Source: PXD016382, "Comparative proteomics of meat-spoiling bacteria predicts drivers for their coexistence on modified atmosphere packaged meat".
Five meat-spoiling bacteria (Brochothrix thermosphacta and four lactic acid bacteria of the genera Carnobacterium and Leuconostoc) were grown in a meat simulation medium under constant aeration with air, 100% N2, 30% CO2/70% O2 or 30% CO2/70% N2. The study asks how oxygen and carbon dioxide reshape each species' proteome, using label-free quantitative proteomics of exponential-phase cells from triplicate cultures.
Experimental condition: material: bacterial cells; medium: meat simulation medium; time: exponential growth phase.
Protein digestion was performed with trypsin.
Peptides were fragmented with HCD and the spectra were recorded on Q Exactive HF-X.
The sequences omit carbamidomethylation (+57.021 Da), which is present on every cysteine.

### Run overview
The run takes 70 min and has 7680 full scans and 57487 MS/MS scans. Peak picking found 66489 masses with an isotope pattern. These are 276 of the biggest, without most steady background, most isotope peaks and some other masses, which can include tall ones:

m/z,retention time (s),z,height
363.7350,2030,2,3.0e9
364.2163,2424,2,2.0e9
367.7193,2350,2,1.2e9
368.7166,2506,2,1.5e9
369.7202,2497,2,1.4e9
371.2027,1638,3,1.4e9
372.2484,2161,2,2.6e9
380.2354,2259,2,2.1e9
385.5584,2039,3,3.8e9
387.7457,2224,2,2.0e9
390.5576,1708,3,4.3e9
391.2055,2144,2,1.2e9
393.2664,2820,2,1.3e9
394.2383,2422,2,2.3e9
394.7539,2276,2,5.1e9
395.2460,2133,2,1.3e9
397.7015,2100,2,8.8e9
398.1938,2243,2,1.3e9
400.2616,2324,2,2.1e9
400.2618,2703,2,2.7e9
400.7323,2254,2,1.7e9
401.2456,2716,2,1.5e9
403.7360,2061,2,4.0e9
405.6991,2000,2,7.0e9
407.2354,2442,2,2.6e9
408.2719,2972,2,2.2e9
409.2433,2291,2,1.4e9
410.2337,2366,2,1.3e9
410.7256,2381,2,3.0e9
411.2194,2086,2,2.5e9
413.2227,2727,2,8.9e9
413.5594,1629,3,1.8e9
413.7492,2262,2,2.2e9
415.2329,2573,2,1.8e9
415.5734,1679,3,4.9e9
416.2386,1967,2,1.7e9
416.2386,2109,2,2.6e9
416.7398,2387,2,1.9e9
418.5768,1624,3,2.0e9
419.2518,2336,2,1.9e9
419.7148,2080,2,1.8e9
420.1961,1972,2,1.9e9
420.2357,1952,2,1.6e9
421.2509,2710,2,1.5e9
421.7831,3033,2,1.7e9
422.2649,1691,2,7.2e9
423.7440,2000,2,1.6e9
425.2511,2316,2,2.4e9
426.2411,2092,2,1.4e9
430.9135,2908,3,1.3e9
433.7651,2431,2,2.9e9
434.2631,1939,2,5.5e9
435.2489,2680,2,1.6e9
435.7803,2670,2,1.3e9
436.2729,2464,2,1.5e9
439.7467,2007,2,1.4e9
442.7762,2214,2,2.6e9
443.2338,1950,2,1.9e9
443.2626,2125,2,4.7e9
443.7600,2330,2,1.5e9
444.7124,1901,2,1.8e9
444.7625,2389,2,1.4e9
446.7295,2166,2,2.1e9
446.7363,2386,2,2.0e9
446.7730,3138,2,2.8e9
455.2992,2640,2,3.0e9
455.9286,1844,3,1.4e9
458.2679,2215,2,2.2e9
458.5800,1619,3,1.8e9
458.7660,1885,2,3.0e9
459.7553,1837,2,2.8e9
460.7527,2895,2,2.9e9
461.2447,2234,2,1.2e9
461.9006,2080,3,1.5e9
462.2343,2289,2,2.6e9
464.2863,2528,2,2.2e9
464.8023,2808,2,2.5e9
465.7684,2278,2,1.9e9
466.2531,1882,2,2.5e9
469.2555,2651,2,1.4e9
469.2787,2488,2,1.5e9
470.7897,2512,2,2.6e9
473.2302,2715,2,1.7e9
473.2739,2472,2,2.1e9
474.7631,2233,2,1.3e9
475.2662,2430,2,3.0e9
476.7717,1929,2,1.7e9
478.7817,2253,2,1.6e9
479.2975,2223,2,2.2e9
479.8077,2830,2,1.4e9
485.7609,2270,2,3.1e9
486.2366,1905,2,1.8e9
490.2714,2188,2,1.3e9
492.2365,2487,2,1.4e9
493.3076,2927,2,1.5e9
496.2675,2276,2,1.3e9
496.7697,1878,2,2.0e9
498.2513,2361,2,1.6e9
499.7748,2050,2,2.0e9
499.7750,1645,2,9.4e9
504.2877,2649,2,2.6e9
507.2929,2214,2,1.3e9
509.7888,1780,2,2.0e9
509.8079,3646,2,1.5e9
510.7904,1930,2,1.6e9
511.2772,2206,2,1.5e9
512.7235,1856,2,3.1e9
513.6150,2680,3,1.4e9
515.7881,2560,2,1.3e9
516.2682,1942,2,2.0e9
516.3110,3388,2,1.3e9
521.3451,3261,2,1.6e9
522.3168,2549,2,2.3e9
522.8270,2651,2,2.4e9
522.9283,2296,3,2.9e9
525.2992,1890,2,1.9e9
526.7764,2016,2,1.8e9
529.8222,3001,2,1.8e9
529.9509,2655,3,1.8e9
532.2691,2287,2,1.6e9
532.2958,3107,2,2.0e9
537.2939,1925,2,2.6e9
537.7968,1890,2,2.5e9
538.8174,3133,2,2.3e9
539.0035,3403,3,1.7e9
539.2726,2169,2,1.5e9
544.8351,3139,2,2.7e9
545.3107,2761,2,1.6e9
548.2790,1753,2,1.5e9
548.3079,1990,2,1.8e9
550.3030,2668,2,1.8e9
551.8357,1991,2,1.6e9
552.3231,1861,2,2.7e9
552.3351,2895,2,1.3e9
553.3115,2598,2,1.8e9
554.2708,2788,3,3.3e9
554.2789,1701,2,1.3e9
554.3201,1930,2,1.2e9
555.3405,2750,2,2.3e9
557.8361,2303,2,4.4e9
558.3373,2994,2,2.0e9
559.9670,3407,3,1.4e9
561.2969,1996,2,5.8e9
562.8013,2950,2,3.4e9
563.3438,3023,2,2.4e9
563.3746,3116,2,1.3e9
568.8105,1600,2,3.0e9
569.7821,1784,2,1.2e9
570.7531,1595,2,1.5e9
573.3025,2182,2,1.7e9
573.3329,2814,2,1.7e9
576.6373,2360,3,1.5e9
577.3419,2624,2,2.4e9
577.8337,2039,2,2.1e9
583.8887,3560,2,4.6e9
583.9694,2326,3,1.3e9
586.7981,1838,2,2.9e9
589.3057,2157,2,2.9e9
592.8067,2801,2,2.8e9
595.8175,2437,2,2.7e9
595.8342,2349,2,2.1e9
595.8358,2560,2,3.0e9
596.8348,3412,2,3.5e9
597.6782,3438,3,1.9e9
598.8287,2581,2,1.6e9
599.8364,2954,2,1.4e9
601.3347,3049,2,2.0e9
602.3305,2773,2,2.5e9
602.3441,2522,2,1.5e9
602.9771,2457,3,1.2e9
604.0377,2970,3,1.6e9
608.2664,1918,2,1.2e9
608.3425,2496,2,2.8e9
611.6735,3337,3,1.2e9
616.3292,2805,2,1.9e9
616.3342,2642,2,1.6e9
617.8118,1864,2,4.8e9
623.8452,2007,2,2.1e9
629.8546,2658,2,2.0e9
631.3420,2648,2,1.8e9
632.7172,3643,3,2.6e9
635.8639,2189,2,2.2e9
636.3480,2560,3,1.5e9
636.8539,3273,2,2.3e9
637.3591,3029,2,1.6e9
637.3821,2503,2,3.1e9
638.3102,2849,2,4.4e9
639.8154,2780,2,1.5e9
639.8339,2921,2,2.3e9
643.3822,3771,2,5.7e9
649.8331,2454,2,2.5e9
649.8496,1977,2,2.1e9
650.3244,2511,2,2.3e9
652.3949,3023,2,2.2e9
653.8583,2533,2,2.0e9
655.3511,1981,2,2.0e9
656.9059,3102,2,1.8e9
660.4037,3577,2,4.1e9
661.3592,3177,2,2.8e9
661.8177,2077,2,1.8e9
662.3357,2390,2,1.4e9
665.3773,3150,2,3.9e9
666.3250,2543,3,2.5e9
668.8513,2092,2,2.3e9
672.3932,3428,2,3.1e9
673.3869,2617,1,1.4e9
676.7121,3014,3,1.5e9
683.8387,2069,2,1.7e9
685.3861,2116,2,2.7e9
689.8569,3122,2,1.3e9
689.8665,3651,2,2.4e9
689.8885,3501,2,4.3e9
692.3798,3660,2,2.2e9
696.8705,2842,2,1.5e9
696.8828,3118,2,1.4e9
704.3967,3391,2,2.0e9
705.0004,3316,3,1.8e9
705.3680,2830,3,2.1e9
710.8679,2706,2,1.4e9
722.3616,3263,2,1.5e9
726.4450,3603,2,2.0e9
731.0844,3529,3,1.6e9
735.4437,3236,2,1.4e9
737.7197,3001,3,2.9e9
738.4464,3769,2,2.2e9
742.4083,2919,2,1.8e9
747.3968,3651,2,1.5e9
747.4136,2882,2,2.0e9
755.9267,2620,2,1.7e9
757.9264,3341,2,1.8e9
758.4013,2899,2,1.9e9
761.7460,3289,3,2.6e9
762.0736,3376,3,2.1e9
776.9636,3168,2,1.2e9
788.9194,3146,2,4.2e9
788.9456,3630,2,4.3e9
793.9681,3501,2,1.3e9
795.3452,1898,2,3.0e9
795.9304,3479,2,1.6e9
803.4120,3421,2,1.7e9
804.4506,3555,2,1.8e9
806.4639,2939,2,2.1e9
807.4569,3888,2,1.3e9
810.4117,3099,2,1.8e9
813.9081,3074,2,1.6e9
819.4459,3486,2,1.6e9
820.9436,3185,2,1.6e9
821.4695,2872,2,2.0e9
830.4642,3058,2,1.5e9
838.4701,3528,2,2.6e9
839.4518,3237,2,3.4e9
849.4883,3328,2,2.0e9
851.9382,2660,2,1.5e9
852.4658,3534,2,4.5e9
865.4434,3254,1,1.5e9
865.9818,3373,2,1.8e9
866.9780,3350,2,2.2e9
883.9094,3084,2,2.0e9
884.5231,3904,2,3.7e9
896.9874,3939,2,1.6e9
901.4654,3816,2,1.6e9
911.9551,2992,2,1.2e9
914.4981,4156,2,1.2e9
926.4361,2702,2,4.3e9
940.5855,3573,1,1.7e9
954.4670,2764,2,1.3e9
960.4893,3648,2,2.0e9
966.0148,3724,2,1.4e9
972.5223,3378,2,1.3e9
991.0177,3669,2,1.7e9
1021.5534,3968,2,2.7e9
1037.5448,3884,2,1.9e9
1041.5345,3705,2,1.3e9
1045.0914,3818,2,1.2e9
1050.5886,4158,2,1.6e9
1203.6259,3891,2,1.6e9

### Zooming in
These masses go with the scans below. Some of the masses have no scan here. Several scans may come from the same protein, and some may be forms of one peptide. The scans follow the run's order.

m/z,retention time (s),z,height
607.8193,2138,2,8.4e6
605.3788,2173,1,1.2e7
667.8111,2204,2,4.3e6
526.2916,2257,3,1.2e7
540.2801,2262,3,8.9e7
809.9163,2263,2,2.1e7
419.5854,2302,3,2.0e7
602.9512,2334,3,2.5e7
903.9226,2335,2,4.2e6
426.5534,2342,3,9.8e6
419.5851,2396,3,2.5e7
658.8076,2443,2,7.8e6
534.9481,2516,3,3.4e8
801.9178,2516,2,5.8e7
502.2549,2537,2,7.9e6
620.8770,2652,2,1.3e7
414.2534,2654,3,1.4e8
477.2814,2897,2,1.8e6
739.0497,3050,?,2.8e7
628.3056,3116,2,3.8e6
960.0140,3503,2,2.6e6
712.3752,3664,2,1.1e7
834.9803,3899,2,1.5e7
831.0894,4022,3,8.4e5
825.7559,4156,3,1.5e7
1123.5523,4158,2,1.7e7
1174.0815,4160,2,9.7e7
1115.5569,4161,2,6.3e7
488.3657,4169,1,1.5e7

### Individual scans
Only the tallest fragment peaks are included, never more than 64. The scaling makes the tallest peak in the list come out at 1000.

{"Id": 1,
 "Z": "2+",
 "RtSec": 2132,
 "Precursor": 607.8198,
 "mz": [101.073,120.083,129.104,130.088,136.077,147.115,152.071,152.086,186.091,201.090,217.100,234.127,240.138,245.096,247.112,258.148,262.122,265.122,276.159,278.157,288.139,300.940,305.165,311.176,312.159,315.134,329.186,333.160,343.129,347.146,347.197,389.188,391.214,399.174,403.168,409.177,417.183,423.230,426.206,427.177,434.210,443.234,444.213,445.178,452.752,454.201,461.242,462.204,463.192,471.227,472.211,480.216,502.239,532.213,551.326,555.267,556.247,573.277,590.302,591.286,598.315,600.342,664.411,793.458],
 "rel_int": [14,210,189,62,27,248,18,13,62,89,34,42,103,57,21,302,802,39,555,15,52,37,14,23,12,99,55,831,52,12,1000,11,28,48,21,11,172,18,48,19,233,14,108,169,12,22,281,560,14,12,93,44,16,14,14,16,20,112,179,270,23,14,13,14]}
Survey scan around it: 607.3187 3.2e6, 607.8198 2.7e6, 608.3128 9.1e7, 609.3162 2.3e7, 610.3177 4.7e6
Peptide call: EYQEIKFEK picked at isotope +1
ID confidence: confident
Not ruled out: -
Source protein: 1,4-dihydroxy-2-naphthoyl-CoA synthase (menB, A0A1D2LP08)
Fragment ions: 101.07 -> imm Q; 120.08 -> imm F; 129.10 -> y1-H2O; 130.09 -> y1-NH3; 136.08 -> imm Y; 147.12 -> y1; 258.15 -> y2-H2O; 265.12 -> a2; 276.16 -> y2; 403.17 -> b3-H2O; 423.23 -> y3; 452.75 -> y7-NH3++; 532.21 -> b4-H2O; 551.33 -> y4; 598.32 -> p-H2O++; 664.41 -> y5; 793.46 -> y6

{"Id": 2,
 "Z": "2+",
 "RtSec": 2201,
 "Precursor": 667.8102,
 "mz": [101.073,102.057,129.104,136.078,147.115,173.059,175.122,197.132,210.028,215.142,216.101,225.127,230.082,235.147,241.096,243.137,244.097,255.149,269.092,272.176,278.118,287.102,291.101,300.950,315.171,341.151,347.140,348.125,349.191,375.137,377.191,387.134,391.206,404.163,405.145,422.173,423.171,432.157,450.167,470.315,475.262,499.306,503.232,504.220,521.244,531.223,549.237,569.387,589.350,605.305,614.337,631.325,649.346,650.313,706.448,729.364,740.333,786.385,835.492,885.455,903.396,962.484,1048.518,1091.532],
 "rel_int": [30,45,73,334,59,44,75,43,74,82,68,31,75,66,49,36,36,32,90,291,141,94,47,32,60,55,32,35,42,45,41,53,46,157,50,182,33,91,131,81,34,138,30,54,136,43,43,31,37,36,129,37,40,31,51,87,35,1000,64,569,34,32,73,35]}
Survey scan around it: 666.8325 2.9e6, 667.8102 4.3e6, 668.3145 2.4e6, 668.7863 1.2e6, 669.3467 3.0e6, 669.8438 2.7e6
Peptide call: GN(deam)GGYVGDDNIPR
ID confidence: confident
Not ruled out: -
Source protein: 1,4-dihydroxy-2-naphthoyl-CoA synthase (menB, A0A1D2LP08)
Fragment ions: 136.08 -> imm Y; 173.06 -> b2; 175.12 -> y1; 230.08 -> b3; 255.15 -> y2-NH3; 269.09 -> b4-H2O; 272.18 -> y2; 278.12 -> GGY internal; 287.10 -> b4; 422.17 -> a5; 432.16 -> b5-H2O; 450.17 -> b5; 499.31 -> y4; 521.24 -> a6; 531.22 -> b6-H2O; 549.24 -> b6; 614.34 -> y5; 729.36 -> y6; 786.39 -> y7; 885.46 -> y8; 1048.52 -> y9

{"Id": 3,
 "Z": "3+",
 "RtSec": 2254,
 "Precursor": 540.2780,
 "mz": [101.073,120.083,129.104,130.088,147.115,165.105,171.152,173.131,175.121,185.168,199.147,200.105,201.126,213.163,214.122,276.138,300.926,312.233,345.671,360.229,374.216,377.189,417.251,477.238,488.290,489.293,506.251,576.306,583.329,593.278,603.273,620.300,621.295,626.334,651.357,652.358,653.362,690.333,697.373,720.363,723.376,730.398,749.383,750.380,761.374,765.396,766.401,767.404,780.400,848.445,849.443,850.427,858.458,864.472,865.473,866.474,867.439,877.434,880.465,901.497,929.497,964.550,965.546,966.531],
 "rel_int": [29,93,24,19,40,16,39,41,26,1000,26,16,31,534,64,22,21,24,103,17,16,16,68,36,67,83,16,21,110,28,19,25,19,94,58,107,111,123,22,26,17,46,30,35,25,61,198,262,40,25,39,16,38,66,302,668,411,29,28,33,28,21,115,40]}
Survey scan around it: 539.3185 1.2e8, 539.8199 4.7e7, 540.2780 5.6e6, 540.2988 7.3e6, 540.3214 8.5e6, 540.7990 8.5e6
Peptide call: TRPVEFQAPGVM(ox)DR
ID confidence: fairly confident
Not ruled out: -
Source protein: ATP synthase subunit alpha (atpA, A0A1D2K0N9)
Fragment ions: 101.07 -> imm Q; 120.08 -> imm F; 175.12 -> y1; 345.67 -> y6++; 583.33 -> b5; 593.28 -> y5; 626.33 -> y6-CH4SO; 690.33 -> y6; 697.37 -> y7-CH4SO; 730.40 -> b6; 750.38 -> y13-H2O++; 761.37 -> y7; 858.46 -> b7; 901.50 -> a8; 929.50 -> b8
Likely co-fragmented peptide: IVVNYAGNVK, 2+, precursor 538.82. Ions: 147.12 -> y1; 213.16 -> b2; 312.23 -> b3; 360.23 -> y3; 417.25 -> y4; 488.29 -> y5; 651.36 -> y6; 765.40 -> y7; 864.47 -> y8

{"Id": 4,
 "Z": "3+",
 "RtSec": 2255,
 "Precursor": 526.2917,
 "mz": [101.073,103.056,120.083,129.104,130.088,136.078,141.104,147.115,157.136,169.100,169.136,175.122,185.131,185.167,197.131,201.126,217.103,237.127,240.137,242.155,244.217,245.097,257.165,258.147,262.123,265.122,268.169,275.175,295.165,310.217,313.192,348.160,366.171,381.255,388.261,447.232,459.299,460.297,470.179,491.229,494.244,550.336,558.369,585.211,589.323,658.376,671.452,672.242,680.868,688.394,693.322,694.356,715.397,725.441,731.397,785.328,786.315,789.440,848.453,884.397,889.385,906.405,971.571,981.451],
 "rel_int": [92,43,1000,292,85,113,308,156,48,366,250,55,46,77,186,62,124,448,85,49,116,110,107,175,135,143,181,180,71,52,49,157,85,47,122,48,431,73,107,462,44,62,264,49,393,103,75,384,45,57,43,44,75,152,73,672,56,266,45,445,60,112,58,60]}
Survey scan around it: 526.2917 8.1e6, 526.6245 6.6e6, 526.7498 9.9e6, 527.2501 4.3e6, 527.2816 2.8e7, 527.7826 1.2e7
Peptide call: FNSEKDANLVAIQK
ID confidence: confident
Not ruled out: -
Source protein: Putative D-methionine-binding lipoprotein MetQ (BTBSAS_10049, A0A1D2LW49)
Fragment ions: 101.07 -> imm Q; 120.08 -> imm F; 129.10 -> y1-H2O; 130.09 -> y1-NH3; 147.12 -> y1; 245.10 -> b2-NH3; 257.17 -> y2-H2O; 258.15 -> y2-NH3; 262.12 -> b2; 275.18 -> y2; 313.19 -> AIQ internal; 388.26 -> y3; 459.30 -> y4; 550.34 -> y10++; 558.37 -> y5; 658.38 -> y12++; 671.45 -> y6; 715.40 -> y13++; 889.39 -> b8-NH3; 906.41 -> b8; 971.57 -> y9
Likely co-fragmented peptide: TYTVPM(ox)VAR, 2+, precursor 527.28. Ions: 175.12 -> y1; 265.12 -> b2; 366.17 -> b3; 589.32 -> y5; 688.39 -> y6; 789.44 -> y7

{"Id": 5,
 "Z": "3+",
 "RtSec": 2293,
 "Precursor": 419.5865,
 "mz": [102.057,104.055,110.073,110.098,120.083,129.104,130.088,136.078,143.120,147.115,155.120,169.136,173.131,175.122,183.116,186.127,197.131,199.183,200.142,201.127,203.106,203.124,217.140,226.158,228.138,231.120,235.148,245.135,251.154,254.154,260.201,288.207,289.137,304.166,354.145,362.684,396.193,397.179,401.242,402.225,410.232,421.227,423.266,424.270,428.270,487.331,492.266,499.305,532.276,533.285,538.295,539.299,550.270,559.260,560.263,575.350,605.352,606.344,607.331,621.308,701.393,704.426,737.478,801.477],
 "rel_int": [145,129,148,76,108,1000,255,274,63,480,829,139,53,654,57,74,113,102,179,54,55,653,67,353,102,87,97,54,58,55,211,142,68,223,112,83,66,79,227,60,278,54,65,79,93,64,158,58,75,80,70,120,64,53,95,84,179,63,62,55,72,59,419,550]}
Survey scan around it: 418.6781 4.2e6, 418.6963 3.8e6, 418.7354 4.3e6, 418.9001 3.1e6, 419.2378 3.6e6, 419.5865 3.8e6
Peptide call: VMPKPVIAM(ox)VR
ID confidence: confident
Not ruled out: -
Source protein: 1,4-dihydroxy-2-naphthoyl-CoA synthase (menB, A0A1D2LP08)
Fragment ions: 104.06 -> imm M; 175.12 -> y1; 203.12 -> a2; 231.12 -> b2; 401.24 -> y7++; 421.23 -> y3; 428.27 -> y4-CH4SO; 492.27 -> y4; 605.35 -> y5; 704.43 -> y6; 737.48 -> y7-CH4SO; 801.48 -> y7

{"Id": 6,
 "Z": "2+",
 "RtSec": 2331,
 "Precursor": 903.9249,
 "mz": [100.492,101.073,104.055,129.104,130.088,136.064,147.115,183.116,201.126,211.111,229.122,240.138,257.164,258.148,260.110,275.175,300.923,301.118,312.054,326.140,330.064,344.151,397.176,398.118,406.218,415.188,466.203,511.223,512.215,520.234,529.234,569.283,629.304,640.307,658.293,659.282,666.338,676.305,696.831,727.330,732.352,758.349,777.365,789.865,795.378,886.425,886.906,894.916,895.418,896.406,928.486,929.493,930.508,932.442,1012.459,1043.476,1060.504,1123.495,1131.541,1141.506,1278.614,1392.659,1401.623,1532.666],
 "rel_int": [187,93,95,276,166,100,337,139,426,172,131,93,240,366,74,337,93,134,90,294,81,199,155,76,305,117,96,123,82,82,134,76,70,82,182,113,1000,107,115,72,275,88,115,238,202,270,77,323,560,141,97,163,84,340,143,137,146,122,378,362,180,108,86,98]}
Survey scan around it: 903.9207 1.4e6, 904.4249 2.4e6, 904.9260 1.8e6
Peptide call: EVDANFAQHEPYMQK
ID confidence: confident
Not ruled out: -
Source protein: Putative D-methionine-binding lipoprotein MetQ (BTBSAS_10049, A0A1D2LW49)
Fragment ions: 101.07 -> imm Q; 104.06 -> imm M; 129.10 -> y1-H2O; 130.09 -> y1-NH3; 147.12 -> y1; 201.13 -> a2; 211.11 -> b2-H2O; 229.12 -> b2; 257.16 -> y2-H2O; 258.15 -> y2-NH3; 260.11 -> MQ internal; 275.18 -> y2; 301.12 -> DAN internal; 326.14 -> b3-H2O; 344.15 -> b3; 397.18 -> b4-H2O; 406.22 -> y3; 415.19 -> b4; 511.22 -> b5-H2O; 529.23 -> b5; 569.28 -> y4; 658.29 -> b6-H2O; 659.28 -> b6-NH3; 666.34 -> y5; 676.31 -> b6; 696.83 -> y11++; 732.35 -> y12++; 777.37 -> y6-H2O; 789.87 -> y13++; 795.38 -> y6; 894.92 -> p-H2O++; 895.42 -> p-H2O++ iso1; 932.44 -> y7; 1012.46 -> b9; 1043.48 -> y8-NH3; 1060.50 -> y8; 1123.50 -> b10-H2O; 1131.54 -> y9; 1141.51 -> b10; 1278.61 -> y10; 1392.66 -> y11; 1401.62 -> b12; 1532.67 -> b13

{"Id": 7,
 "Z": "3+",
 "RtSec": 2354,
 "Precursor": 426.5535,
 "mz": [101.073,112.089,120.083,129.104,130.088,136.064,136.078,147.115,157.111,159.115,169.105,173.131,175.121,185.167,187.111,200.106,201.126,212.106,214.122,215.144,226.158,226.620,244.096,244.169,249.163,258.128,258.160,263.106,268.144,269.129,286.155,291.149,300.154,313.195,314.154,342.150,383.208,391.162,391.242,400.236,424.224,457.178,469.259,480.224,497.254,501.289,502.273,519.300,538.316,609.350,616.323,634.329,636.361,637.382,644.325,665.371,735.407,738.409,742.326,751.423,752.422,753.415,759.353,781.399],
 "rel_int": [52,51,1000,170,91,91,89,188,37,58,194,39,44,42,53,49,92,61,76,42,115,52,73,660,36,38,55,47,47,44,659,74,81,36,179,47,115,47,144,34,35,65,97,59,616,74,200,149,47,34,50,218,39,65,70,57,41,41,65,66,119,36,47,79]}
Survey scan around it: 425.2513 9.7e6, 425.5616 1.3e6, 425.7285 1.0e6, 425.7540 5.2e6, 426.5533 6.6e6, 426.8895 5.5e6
Peptide call: REPNFDQFPK
ID confidence: confident
Not ruled out: -
Source protein: 1,4-dihydroxy-2-naphthoyl-CoA synthase (menB, A0A1D2LP08)
Fragment ions: 101.07 -> imm Q; 112.09 -> imm R-NH3; 120.08 -> imm F; 129.10 -> y1-H2O; 130.09 -> y1-NH3; 147.12 -> y1; 212.11 -> PN internal; 226.16 -> y2-H2O; 244.10 -> DQ internal; 244.17 -> y2; 258.16 -> a2; 263.11 -> FD internal; 268.14 -> b2-H2O; 269.13 -> b2-NH3; 286.16 -> b2; 314.15 -> b5-NH3++; 383.21 -> b3; 391.24 -> y3; 469.26 -> a4; 480.22 -> b4-NH3; 497.25 -> b4; 501.29 -> y4-H2O; 502.27 -> y4-NH3; 519.30 -> y4; 616.32 -> y5-H2O; 634.33 -> y5; 644.33 -> b5; 742.33 -> b6-NH3; 759.35 -> b6; 781.40 -> y6

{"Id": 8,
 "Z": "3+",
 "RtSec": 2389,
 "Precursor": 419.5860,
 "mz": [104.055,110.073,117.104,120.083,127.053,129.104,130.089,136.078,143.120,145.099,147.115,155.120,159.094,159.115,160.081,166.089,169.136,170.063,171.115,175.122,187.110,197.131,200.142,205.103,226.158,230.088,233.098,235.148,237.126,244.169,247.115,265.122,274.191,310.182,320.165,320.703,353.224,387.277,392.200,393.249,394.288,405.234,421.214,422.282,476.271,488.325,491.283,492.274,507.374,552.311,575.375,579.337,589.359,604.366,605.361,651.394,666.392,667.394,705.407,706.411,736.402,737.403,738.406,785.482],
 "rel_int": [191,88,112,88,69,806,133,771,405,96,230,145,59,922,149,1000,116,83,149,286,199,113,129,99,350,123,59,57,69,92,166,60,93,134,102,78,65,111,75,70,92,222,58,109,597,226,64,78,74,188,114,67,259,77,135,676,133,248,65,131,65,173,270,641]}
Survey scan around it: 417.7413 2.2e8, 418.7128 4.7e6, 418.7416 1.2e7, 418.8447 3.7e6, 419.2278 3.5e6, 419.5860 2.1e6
Peptide call: VM(ox)PKPVIAMVR
ID confidence: confident
Not ruled out: -
Source protein: 1,4-dihydroxy-2-naphthoyl-CoA synthase (menB, A0A1D2LP08)
Fragment ions: 104.06 -> imm M; 175.12 -> y1; 247.12 -> b2; 274.19 -> y2; 405.23 -> y3; 422.28 -> PKPV internal; 476.27 -> y4; 579.34 -> y10++; 589.36 -> y5; 785.48 -> y7

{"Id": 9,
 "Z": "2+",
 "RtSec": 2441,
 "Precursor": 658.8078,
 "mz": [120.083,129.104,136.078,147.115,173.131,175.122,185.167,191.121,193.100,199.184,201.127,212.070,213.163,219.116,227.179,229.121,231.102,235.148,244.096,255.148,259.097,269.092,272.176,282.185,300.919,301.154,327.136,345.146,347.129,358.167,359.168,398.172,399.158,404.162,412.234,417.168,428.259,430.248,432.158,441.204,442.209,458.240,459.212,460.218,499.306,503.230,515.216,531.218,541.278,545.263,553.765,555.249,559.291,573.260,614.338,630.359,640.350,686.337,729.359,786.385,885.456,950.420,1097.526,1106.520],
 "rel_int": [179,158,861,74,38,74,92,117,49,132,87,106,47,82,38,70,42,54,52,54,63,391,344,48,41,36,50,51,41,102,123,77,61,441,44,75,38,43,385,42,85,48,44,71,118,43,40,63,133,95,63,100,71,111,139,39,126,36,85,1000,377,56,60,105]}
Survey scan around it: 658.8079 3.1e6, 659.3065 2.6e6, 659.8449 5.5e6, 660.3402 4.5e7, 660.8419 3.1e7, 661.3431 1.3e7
Relative to scan 2, the neutral mass is about 18.00 Da lighter. Recurring here: scan 2's y1, y2, y4, y5, y6, y7 and y8. Moved by the same mass: that scan's b3 to 212.07, b4 to 269.09, b5 to 432.16.
Peptide call: GN(-nh3)GGYVGDDNIPR
ID confidence: leaning
Not ruled out: -
Source protein: 1,4-dihydroxy-2-naphthoyl-CoA synthase (menB, A0A1D2LP08), if the peptide is right
Fragment ions: 136.08 -> imm Y; 175.12 -> y1; 212.07 -> b3; 255.15 -> y2-NH3; 269.09 -> b4; 272.18 -> y2; 404.16 -> a5; 432.16 -> b5; 499.31 -> y4; 614.34 -> y5; 729.36 -> y6; 786.39 -> y7; 885.46 -> y8

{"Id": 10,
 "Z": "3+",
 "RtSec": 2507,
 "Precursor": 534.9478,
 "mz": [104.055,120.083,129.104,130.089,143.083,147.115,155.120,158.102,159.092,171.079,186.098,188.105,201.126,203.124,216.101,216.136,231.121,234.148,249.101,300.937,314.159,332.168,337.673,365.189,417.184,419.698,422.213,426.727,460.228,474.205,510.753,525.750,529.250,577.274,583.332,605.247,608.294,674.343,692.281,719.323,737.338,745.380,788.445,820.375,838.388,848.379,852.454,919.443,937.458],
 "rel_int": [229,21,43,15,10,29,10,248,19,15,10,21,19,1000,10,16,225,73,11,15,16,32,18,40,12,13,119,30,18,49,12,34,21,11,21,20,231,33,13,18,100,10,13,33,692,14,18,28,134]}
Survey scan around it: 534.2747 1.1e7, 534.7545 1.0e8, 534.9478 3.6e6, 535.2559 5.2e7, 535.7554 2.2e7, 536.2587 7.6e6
Compared with scan 3, the neutral mass is about 15.99 Da lighter. Moved by the same mass, divided by the ion's charge: scan 3's y5 to 577.27, y6++ to 337.67, y7 to 745.38.
Peptide call: TRPVEFQAPGVMDR
ID confidence: fairly confident
Not ruled out: -
Source protein: ATP synthase subunit alpha (atpA, A0A1D2K0N9)
Fragment ions: 104.06 -> imm M; 120.08 -> imm F; 337.67 -> y6++; 510.75 -> y9++; 577.27 -> y5; 745.38 -> y7

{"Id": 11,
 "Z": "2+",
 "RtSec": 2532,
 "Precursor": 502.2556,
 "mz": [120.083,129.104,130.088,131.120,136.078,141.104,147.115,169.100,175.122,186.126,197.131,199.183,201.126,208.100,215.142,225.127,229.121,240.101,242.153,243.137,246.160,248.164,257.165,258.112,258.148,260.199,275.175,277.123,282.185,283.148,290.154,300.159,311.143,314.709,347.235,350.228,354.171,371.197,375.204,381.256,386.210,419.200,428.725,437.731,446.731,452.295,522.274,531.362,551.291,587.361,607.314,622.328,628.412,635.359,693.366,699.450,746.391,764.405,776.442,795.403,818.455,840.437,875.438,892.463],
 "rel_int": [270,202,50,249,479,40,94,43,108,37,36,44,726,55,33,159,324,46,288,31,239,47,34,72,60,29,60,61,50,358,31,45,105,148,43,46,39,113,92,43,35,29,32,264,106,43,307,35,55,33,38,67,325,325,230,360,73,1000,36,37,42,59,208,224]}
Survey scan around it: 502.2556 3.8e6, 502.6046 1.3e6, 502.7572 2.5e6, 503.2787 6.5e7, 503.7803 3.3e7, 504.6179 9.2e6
Peptide call: YFAAFEQK
ID confidence: confident
Not ruled out: -
Source protein: Sialate O-acetylesterase (CNY62_00495, A0A1D2LYL3)
Fragment ions: 120.08 -> imm F; 129.10 -> y1-H2O; 130.09 -> y1-NH3; 136.08 -> imm Y; 147.12 -> y1; 257.17 -> y2-H2O; 258.15 -> y2-NH3; 275.18 -> y2; 283.15 -> a2; 290.15 -> FAA internal; 311.14 -> b2; 386.21 -> y3-H2O; 419.20 -> AAFE internal; 551.29 -> y4; 622.33 -> y5; 693.37 -> y6; 840.44 -> y7

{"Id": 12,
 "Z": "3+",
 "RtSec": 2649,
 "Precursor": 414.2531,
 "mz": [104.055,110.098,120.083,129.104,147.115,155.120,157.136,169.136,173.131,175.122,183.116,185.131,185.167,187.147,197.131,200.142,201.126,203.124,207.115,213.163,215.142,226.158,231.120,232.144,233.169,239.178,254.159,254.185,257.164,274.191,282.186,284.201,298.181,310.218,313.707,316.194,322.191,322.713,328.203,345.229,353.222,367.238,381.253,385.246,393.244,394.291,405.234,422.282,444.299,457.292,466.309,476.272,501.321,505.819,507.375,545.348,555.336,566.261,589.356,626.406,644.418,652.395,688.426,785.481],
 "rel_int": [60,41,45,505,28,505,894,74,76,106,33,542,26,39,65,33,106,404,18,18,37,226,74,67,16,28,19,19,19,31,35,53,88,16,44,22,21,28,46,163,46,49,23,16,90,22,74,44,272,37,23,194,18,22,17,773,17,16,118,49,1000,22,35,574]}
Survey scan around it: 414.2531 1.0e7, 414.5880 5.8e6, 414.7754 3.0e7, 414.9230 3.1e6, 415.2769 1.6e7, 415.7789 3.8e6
Relative to scan 8, the neutral mass is about 16.00 Da lighter. Shared peaks include that scan's y1, y2, y3, y4, y5 and y7. Shifted by that mass: scan 8's b2 to 231.12.
Peptide call: VMPKPVIAMVR
ID confidence: confident
Not ruled out: -
Source protein: 1,4-dihydroxy-2-naphthoyl-CoA synthase (menB, A0A1D2LP08)
Fragment ions: 104.06 -> imm M; 175.12 -> y1; 203.12 -> a2; 231.12 -> b2; 257.16 -> y2-NH3; 274.19 -> y2; 310.22 -> PVI internal; 381.25 -> PVIA internal; 393.24 -> y7++; 405.23 -> y3; 422.28 -> PKPV internal; 457.29 -> y8++; 476.27 -> y4; 505.82 -> y9++; 589.36 -> y5; 652.40 -> b6; 688.43 -> y6; 785.48 -> y7
Likely co-fragmented peptide: AIVTVLGR, 2+, precursor 414.78. Ions: 185.13 -> b2; 232.14 -> y2; 284.20 -> b3; 345.23 -> y3; 444.30 -> y4; 545.35 -> y5; 644.42 -> y6

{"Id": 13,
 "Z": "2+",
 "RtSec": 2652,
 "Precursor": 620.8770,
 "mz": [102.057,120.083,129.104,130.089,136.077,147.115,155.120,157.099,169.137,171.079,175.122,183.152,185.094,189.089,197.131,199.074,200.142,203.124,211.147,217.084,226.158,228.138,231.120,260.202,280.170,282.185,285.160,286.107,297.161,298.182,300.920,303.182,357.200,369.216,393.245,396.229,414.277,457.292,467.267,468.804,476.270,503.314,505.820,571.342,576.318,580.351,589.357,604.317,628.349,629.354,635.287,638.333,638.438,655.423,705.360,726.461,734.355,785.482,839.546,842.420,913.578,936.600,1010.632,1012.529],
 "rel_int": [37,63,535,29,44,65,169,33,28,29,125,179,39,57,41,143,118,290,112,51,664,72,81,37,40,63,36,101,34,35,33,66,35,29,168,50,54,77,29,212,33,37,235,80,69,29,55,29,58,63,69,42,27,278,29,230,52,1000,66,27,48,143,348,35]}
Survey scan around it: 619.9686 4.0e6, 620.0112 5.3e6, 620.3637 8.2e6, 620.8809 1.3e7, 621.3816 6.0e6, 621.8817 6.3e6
Same neutral mass as scan 12, at another charge and at about the same time. Shared peaks include that scan's b2, y1, y4, y5, y7, y7++, y8++ and y9++.
Peptide call: VMPKPVIAMVR
ID confidence: confident
Not ruled out: -
Source protein: 1,4-dihydroxy-2-naphthoyl-CoA synthase (menB, A0A1D2LP08)
Fragment ions: 175.12 -> y1; 203.12 -> a2; 231.12 -> b2; 357.20 -> MPK internal; 393.25 -> y7++; 457.29 -> y8++; 476.27 -> y4; 505.82 -> y9++; 571.34 -> y10++; 589.36 -> y5; 785.48 -> y7; 913.58 -> y8; 1010.63 -> y9
Likely co-fragmented peptide: DTSPIAPQAVIK, 2+, precursor 620.36. Ions: 147.12 -> y1; 217.08 -> b2; 260.20 -> y2; 655.42 -> y6; 726.46 -> y7; 839.55 -> y8; 936.60 -> y9

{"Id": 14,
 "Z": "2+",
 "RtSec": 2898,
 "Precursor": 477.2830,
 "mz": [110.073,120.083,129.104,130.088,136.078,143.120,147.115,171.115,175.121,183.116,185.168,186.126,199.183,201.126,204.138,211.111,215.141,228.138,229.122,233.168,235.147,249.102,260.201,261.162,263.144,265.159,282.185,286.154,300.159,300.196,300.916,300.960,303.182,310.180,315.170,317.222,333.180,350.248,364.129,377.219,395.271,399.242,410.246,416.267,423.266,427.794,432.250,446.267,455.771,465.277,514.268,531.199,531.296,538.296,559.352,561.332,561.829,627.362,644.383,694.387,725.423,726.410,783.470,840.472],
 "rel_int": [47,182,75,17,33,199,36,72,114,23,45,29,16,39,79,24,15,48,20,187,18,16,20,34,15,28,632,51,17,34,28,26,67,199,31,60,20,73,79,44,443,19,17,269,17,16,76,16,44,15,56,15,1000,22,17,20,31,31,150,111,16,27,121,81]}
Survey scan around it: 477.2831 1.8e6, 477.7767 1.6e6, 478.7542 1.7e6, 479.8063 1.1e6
Peptide call: none found

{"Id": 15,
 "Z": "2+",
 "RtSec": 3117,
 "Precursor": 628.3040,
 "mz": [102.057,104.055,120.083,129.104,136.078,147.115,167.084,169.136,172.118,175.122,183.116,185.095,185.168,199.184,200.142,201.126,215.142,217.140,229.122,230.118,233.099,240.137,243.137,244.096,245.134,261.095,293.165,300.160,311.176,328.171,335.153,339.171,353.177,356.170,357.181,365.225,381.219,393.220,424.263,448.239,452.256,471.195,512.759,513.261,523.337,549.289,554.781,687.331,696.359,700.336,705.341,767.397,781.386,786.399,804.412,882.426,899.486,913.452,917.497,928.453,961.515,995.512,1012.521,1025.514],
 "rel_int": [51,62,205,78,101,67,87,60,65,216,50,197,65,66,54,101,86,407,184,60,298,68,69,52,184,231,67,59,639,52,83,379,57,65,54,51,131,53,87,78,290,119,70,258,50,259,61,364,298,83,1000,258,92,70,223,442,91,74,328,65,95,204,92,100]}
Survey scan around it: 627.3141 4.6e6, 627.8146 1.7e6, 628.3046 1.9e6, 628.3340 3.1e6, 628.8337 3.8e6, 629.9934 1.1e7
Peptide call: EMIDAFTICR
ID confidence: confident
Not ruled out: -
Source protein: 1,4-dihydroxy-2-naphthoyl-CoA synthase (menB, A0A1D2LP08)
Fragment ions: 102.06 -> a1; 104.06 -> imm M; 120.08 -> imm F; 175.12 -> y1; 233.10 -> a2; 261.10 -> b2; 300.16 -> IDA internal; 335.15 -> y2; 356.17 -> b3-H2O; 448.24 -> y3; 471.20 -> b4-H2O; 549.29 -> y4; 554.78 -> y9-H2O++; 696.36 -> y5; 767.40 -> y6; 882.43 -> y7; 995.51 -> y8

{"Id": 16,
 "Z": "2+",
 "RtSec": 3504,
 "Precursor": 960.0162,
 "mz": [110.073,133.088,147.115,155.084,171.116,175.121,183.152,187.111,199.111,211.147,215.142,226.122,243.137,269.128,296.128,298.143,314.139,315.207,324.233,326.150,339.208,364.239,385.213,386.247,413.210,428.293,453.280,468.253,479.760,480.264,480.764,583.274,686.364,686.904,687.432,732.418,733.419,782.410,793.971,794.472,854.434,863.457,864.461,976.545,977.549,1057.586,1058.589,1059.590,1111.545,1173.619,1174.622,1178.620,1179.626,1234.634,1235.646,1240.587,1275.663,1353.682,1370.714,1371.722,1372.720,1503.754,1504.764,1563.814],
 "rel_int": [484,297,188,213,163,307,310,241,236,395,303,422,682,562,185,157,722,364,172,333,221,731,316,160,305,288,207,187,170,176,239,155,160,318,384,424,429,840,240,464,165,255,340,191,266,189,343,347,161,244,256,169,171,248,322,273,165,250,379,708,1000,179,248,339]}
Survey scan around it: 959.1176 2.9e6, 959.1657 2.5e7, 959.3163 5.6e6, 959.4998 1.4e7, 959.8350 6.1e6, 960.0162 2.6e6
Peptide call: ELIPLLEQEATVDTGYK
ID confidence: confident
Not ruled out: -
Source protein: D-amino acid oxidase (dadA, A0A2X0QJ37)
Fragment ions: 147.12 -> y1; 215.14 -> a2; 243.14 -> b2; 453.28 -> b4; 468.25 -> y4; 782.41 -> y14++; 854.43 -> y8; 1111.55 -> y10; 1240.59 -> y11; 1353.68 -> y12; 1563.81 -> y14

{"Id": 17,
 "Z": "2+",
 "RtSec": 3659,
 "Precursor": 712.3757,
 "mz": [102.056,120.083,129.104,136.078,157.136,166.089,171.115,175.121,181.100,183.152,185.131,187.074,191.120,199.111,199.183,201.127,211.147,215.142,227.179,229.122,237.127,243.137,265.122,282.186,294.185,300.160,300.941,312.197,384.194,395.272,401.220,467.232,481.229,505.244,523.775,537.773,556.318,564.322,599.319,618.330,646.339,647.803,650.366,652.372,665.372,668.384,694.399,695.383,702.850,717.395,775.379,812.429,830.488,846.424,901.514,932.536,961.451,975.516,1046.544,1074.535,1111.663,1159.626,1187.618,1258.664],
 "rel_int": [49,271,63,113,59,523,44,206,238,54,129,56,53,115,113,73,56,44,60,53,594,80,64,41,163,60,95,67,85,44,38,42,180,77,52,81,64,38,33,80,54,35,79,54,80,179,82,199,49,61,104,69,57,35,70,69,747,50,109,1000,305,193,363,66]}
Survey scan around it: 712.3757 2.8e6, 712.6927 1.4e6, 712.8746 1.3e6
Peptide call: DINRFEGELIAF
ID confidence: confident
Not ruled out: -
Source protein: ATP synthase subunit alpha (atpA, A0A1D2K0N9)
Fragment ions: 102.06 -> imm E; 120.08 -> imm F; 157.14 -> IA-CO internal; 166.09 -> y1; 185.13 -> IA internal; 187.07 -> EG internal; 199.18 -> LI-CO internal; 201.13 -> a2; 215.14 -> EL-CO internal; 227.18 -> LI internal; 229.12 -> b2; 237.13 -> y2; 243.14 -> EL internal; 300.16 -> GEL internal; 481.23 -> b8++; 537.77 -> b9++; 646.34 -> b5; 775.38 -> b6; 961.45 -> b8; 1046.54 -> a9; 1074.54 -> b9; 1159.63 -> a10; 1187.62 -> b10; 1258.66 -> b11

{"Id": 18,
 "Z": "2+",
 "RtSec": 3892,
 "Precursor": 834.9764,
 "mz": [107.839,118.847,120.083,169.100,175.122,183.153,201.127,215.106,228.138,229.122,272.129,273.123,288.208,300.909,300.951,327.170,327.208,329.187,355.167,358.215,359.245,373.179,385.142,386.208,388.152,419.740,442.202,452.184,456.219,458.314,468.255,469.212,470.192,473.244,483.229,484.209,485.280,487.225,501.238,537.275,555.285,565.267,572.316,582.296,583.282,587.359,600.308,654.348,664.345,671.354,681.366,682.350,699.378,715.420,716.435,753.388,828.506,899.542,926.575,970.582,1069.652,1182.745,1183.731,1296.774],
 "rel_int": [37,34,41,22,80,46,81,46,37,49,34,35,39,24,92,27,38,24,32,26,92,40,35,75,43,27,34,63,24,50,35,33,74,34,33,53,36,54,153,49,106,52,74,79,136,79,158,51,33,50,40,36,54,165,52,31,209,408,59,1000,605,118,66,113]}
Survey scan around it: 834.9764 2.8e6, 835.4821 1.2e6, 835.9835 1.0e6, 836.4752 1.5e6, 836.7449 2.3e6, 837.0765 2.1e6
Peptide call: VDGTNLVAALQEVALR
ID confidence: confident
Not ruled out: -
Source protein: D-amino acid oxidase (dadA, A0A2X0QJ37)
Fragment ions: 175.12 -> y1; 201.13 -> EV-CO internal; 215.11 -> b2; 228.14 -> NL internal; 229.12 -> EV internal; 272.13 -> b3; 273.12 -> GTN internal; 288.21 -> y2; 327.21 -> NLV internal; 329.19 -> TNL internal; 355.17 -> b4-H2O; 359.25 -> y3; 373.18 -> b4; 386.21 -> GTNL internal; 388.15 -> DGTN internal; 458.31 -> y4; 469.21 -> b5-H2O; 470.19 -> b5-NH3; 487.23 -> b5; 572.32 -> a6; 582.30 -> b6-H2O; 583.28 -> b6-NH3; 587.36 -> y5; 600.31 -> b6; 681.37 -> b7-H2O; 682.35 -> b7-NH3; 699.38 -> b7; 715.42 -> y6; 753.39 -> b8-NH3; 828.51 -> y7; 899.54 -> y8; 970.58 -> y9; 1069.65 -> y10; 1182.75 -> y11; 1296.77 -> y12

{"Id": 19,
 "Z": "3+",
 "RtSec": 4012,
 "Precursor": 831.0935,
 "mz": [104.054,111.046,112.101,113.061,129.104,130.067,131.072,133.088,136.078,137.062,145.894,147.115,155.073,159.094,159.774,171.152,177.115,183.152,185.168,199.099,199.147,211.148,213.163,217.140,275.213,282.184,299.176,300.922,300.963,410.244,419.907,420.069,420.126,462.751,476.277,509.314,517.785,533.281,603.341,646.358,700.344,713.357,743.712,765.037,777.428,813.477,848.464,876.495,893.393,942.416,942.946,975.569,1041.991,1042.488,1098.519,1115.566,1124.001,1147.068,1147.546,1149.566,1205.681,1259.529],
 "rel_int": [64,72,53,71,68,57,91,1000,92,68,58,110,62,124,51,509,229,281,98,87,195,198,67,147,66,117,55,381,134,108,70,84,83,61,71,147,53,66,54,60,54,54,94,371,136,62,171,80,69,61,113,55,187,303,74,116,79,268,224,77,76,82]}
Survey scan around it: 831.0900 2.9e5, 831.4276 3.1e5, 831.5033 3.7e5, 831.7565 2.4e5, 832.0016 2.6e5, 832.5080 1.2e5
Peptide call: VVPLAQVEEETM(ox)DWAEEMLKK
ID confidence: doubtful
Not ruled out: -
Source protein: 1,4-dihydroxy-2-naphthoyl-CoA synthase (menB, A0A1D2LP08), if the peptide is right
Fragment ions: 104.05 -> imm M; 129.10 -> y1-H2O; 147.12 -> y1; 159.09 -> imm W; 171.15 -> a2; 199.15 -> b2; 275.21 -> y2; 282.18 -> PLA internal; 299.18 -> AQV internal; 410.24 -> PLAQ internal; 509.31 -> PLAQV internal; 517.79 -> y8++; 765.04 -> y19+++; 777.43 -> y6; 848.46 -> y7; 942.42 -> y15++; 1041.99 -> y17++; 1042.49 -> y17++ iso1; 1098.52 -> y18++; 1147.07 -> y19++; 1149.57 -> y9

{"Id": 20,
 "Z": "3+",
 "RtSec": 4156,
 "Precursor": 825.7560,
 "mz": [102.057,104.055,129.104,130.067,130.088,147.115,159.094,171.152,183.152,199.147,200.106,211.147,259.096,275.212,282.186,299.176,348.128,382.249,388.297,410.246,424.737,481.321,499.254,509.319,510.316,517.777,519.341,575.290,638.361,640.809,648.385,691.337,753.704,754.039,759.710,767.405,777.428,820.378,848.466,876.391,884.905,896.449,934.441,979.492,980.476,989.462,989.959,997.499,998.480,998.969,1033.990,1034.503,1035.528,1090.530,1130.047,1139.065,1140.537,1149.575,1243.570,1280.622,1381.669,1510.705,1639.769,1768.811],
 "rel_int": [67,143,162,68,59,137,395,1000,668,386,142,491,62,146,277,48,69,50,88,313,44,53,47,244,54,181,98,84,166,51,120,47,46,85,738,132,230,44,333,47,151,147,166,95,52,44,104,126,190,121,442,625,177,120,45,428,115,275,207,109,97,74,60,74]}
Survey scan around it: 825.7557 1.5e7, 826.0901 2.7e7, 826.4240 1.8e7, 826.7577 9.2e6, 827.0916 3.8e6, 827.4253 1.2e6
Peptide call: VVPLAQVEEETMDWAEEMLKK
ID confidence: confident
Not ruled out: -
Source protein: 1,4-dihydroxy-2-naphthoyl-CoA synthase (menB, A0A1D2LP08)
Fragment ions: 102.06 -> imm E; 104.06 -> imm M; 129.10 -> y1-H2O; 130.09 -> y1-NH3; 147.12 -> y1; 159.09 -> imm W; 171.15 -> a2; 183.15 -> PL-CO internal; 199.15 -> b2; 200.11 -> AQ internal; 211.15 -> PL internal; 259.10 -> EE internal; 275.21 -> y2; 282.19 -> PLA internal; 299.18 -> AQV internal; 348.13 -> TMD internal; 388.30 -> y3; 410.25 -> PLAQ internal; 424.74 -> y7++; 509.32 -> PLAQV internal; 517.78 -> y8++; 519.34 -> y4; 575.29 -> y9++; 638.36 -> PLAQVE internal; 640.81 -> y10++; 648.39 -> y5; 691.34 -> y11++; 759.71 -> y19+++; 777.43 -> y6; 820.38 -> y13++; 848.47 -> y7; 876.39 -> y14-NH3++; 884.91 -> y14++; 934.44 -> y15++; 989.46 -> y16-H2O++; 989.96 -> y16-NH3++; 998.48 -> y16++; 1033.99 -> y17++; 1090.53 -> y18++; 1130.05 -> y19-H2O++; 1139.07 -> y19++; 1149.58 -> y9; 1280.62 -> y10; 1381.67 -> y11; 1510.71 -> y12; 1639.77 -> y13; 1768.81 -> y14

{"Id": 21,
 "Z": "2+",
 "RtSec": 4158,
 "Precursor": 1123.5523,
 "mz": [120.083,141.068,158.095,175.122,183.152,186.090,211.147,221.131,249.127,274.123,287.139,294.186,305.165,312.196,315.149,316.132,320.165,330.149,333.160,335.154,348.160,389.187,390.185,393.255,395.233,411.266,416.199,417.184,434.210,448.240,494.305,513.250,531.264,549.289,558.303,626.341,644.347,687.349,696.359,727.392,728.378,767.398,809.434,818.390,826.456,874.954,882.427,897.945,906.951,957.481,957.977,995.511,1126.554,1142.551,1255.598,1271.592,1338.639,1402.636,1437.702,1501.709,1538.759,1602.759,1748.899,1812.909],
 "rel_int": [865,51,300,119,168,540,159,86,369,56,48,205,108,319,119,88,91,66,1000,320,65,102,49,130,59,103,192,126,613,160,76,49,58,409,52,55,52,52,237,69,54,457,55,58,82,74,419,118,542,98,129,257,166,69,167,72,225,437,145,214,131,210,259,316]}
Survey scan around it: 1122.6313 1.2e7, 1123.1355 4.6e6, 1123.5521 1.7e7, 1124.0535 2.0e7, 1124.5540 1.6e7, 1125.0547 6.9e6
Compared with scan 15, this peptide measures about 990.50 Da heavier. Recurring here: that scan's y1, y2, y3, y4, y5, y6, y7 and y8.
Peptide call: NAFTPLTVM(ox)EMIDAFTICR
ID confidence: fairly confident
Not ruled out: NAFTPLTVMEM(ox)IDAFTICR [doubtful]
Source protein: 1,4-dihydroxy-2-naphthoyl-CoA synthase (menB, A0A1D2LP08)
Fragment ions under the best match: 120.08 -> imm F; 158.10 -> a2; 175.12 -> y1; 183.15 -> PL-CO internal; 186.09 -> b2; 211.15 -> PL internal; 221.13 -> FT-CO internal; 249.13 -> FT internal; 274.12 -> IC internal; 294.19 -> TPL-H2O internal; 305.17 -> a3; 312.20 -> TPL internal; 315.15 -> b3-H2O; 316.13 -> b3-NH3; 320.17 -> AFT internal; 333.16 -> b3; 335.15 -> y2; 411.27 -> PLTV internal; 416.20 -> b4-H2O; 417.18 -> b4-NH3; 434.21 -> b4; 448.24 -> y3; 513.25 -> b5-H2O; 531.26 -> b5; 549.29 -> y4; 558.30 -> PLTVM(ox) internal; 626.34 -> b6-H2O; 644.35 -> b6; 687.35 -> PLTVM(ox)E internal; 696.36 -> y5; 727.39 -> b7-H2O; 728.38 -> b7-NH3; 767.40 -> y6; 826.46 -> b8-H2O; 874.95 -> y15-CH4SO++; 882.43 -> y7; 897.95 -> y15-H2O++; 906.95 -> y15++; 957.48 -> y16++; 957.98 -> y16++ iso1; 995.51 -> y8; 1126.55 -> y9; 1255.60 -> y10; 1338.64 -> y11-CH4SO; 1402.64 -> y11; 1437.70 -> y12-CH4SO; 1501.71 -> y12; 1538.76 -> y13-CH4SO; 1602.76 -> y13; 1748.90 -> y15-CH4SO; 1812.91 -> y15

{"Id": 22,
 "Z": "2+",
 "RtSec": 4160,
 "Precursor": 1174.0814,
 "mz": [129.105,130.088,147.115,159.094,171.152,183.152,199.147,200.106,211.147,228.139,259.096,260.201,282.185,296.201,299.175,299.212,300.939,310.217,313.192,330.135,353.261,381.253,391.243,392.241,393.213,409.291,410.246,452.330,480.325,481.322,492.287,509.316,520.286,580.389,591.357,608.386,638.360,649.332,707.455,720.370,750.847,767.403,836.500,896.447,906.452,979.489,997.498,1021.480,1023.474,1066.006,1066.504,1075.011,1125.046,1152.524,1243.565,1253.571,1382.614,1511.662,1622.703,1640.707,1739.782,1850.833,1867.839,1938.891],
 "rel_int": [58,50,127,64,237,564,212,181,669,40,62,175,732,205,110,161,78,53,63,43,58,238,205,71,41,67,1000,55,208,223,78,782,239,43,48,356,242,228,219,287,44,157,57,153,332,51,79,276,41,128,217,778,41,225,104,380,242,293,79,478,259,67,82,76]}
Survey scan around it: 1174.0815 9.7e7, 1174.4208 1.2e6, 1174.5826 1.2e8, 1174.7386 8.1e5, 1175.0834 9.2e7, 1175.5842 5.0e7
Relative to scan 20, the neutral mass is about 128.10 Da lighter. Recurring here: scan 20's b2 and y1. Moved by the same mass: scan 20's y3 to 260.20 (y2 here), y4 to 391.24 (y3 here), y5 to 520.29 (y4 here), y6 to 649.33 (y5 here), y7 to 720.37 (y6 here).
Peptide call: VVPLAQVEEETMDWAEEMLK
ID confidence: confident
Not ruled out: -
Source protein: 1,4-dihydroxy-2-naphthoyl-CoA synthase (menB, A0A1D2LP08)
Fragment ions: 129.11 -> y1-H2O; 130.09 -> y1-NH3; 147.12 -> y1; 159.09 -> imm W; 171.15 -> a2; 183.15 -> PL-CO internal; 199.15 -> b2; 200.11 -> AQ internal; 211.15 -> PL internal; 228.14 -> QV internal; 259.10 -> EE internal; 260.20 -> y2; 282.19 -> PLA internal; 296.20 -> b3; 299.18 -> AQV internal; 310.22 -> VPL internal; 313.19 -> LAQ internal; 330.14 -> AEE internal; 381.25 -> VPLA internal; 391.24 -> y3; 409.29 -> b4; 410.25 -> PLAQ internal; 452.33 -> a5; 480.33 -> b5; 509.32 -> PLAQV internal; 520.29 -> y4; 580.39 -> a6; 591.36 -> b6-NH3; 608.39 -> b6; 638.36 -> PLAQVE internal; 649.33 -> y5; 707.46 -> b7; 720.37 -> y6; 836.50 -> b8; 906.45 -> y7; 1021.48 -> y8; 1066.01 -> y18-H2O++; 1066.50 -> y18-NH3++; 1075.01 -> y18++; 1152.52 -> y9; 1253.57 -> y10; 1382.61 -> y11; 1511.66 -> y12; 1622.70 -> y13-H2O; 1640.71 -> y13; 1739.78 -> y14; 1867.84 -> y15; 1938.89 -> b17-H2O

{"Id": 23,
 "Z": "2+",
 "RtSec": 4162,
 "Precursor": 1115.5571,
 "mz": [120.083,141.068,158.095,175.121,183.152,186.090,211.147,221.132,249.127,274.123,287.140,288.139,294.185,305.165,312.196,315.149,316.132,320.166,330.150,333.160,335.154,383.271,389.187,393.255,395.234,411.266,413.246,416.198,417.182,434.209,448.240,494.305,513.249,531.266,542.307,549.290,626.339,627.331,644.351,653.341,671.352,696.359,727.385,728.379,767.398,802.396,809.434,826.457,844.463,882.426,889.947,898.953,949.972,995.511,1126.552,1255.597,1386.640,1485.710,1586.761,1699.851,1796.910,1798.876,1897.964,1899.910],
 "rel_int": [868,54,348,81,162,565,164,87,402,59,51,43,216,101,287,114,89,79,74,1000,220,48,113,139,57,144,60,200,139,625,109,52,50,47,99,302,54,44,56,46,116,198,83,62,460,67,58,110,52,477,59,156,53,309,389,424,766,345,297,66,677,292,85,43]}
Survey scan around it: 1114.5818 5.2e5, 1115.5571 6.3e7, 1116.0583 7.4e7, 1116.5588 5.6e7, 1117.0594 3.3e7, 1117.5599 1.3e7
Relative to scan 21, this peptide measures about 15.99 Da lighter. Recurring here: that scan's y3, y4, y5, y6, y7, y8, y9 and y10. Shifted by that mass, divided by the ion's charge: that scan's y11 to 1386.64, y12 to 1485.71, y13 to 1586.76, y15 to 1796.91, y15++ to 898.95.
Peptide call: NAFTPLTVMEMIDAFTICR
ID confidence: confident
Not ruled out: -
Source protein: 1,4-dihydroxy-2-naphthoyl-CoA synthase (menB, A0A1D2LP08)
Fragment ions: 120.08 -> imm F; 158.10 -> a2; 175.12 -> y1; 183.15 -> PL-CO internal; 186.09 -> b2; 211.15 -> PL internal; 221.13 -> FT-CO internal; 249.13 -> FT internal; 294.19 -> TPL-H2O internal; 305.17 -> a3; 312.20 -> TPL internal; 315.15 -> b3-H2O; 316.13 -> b3-NH3; 320.17 -> AFT internal; 333.16 -> b3; 335.15 -> y2; 411.27 -> PLTV internal; 413.25 -> TPLT internal; 416.20 -> b4-H2O; 417.18 -> b4-NH3; 434.21 -> b4; 448.24 -> y3; 513.25 -> b5-H2O; 531.27 -> b5; 542.31 -> PLTVM internal; 549.29 -> y4; 626.34 -> b6-H2O; 644.35 -> b6; 671.35 -> PLTVME internal; 696.36 -> y5; 727.39 -> b7-H2O; 767.40 -> y6; 826.46 -> b8-H2O; 844.46 -> b8; 882.43 -> y7; 889.95 -> y15-H2O++; 898.95 -> y15++; 995.51 -> y8; 1126.55 -> y9; 1255.60 -> y10; 1386.64 -> y11; 1485.71 -> y12; 1586.76 -> y13; 1699.85 -> y14; 1796.91 -> y15; 1897.96 -> y16

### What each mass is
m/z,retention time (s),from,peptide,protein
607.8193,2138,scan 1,EYQEIKFEK picked at isotope +1,menB
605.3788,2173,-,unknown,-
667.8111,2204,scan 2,GN(deam)GGYVGDDNIPR,menB
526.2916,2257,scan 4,FNSEKDANLVAIQK,Putative D-methionine-binding lipoprotein MetQ (A0A1D2LW49)
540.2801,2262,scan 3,TRPVEFQAPGVM(ox)DR,atpA
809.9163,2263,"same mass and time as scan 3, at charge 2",TRPVEFQAPGVM(ox)DR,atpA
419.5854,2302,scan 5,VMPKPVIAM(ox)VR,menB
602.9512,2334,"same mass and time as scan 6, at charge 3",EVDANFAQHEPYMQK,Putative D-methionine-binding lipoprotein MetQ (A0A1D2LW49)
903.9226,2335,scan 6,EVDANFAQHEPYMQK,Putative D-methionine-binding lipoprotein MetQ (A0A1D2LW49)
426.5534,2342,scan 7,REPNFDQFPK,menB
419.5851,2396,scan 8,VM(ox)PKPVIAMVR,menB
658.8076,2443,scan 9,GN(-nh3)GGYVGDDNIPR (uncertain),"menB, if the peptide is right"
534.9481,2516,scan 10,TRPVEFQAPGVMDR,atpA
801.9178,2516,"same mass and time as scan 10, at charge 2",TRPVEFQAPGVMDR,atpA
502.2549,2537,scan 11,YFAAFEQK,Sialate O-acetylesterase (A0A1D2LYL3)
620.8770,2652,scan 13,VMPKPVIAMVR,menB
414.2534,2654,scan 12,VMPKPVIAMVR,menB
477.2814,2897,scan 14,unknown,-
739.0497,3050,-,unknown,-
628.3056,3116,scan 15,EMIDAFTICR,menB
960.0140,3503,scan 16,ELIPLLEQEATVDTGYK,dadA
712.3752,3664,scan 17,DINRFEGELIAF,atpA
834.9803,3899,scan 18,VDGTNLVAALQEVALR,dadA
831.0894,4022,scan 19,VVPLAQVEEETM(ox)DWAEEMLKK (only a guess),"menB, if the peptide is right"
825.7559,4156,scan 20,VVPLAQVEEETMDWAEEMLKK,menB
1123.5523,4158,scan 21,NAFTPLTVM(ox)EMIDAFTICR (site uncertain),menB
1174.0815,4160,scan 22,VVPLAQVEEETMDWAEEMLK,menB
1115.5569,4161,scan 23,NAFTPLTVMEMIDAFTICR,menB
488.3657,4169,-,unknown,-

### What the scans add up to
- Scans 1, 2, 5, 7, 8, 12, 13, 15, 20, 21, 22 and 23: 8 peptides of 1,4-dihydroxy-2-naphthoyl-CoA synthase (menB, A0A1D2LP08). These scans cover residues 11-19, 35-53, 81-93, 105-115, 192-212 and 262-271 of its 273 residues. Scans 9 and 19 may belong here too.
- Scans 3, 10 and 17: 2 peptides of ATP synthase subunit alpha (atpA, A0A1D2K0N9). These scans cover residues 126-139 and 452-463 of its 503 residues.
- Scans 4 and 6: 2 peptides of Putative D-methionine-binding lipoprotein MetQ (BTBSAS_10049, A0A1D2LW49). These scans cover residues 83-111 of its 274 residues.
- Scans 16 and 18: 2 peptides of D-amino acid oxidase (dadA, A0A2X0QJ37). These scans cover residues 71-87 and 151-166 of its 371 residues.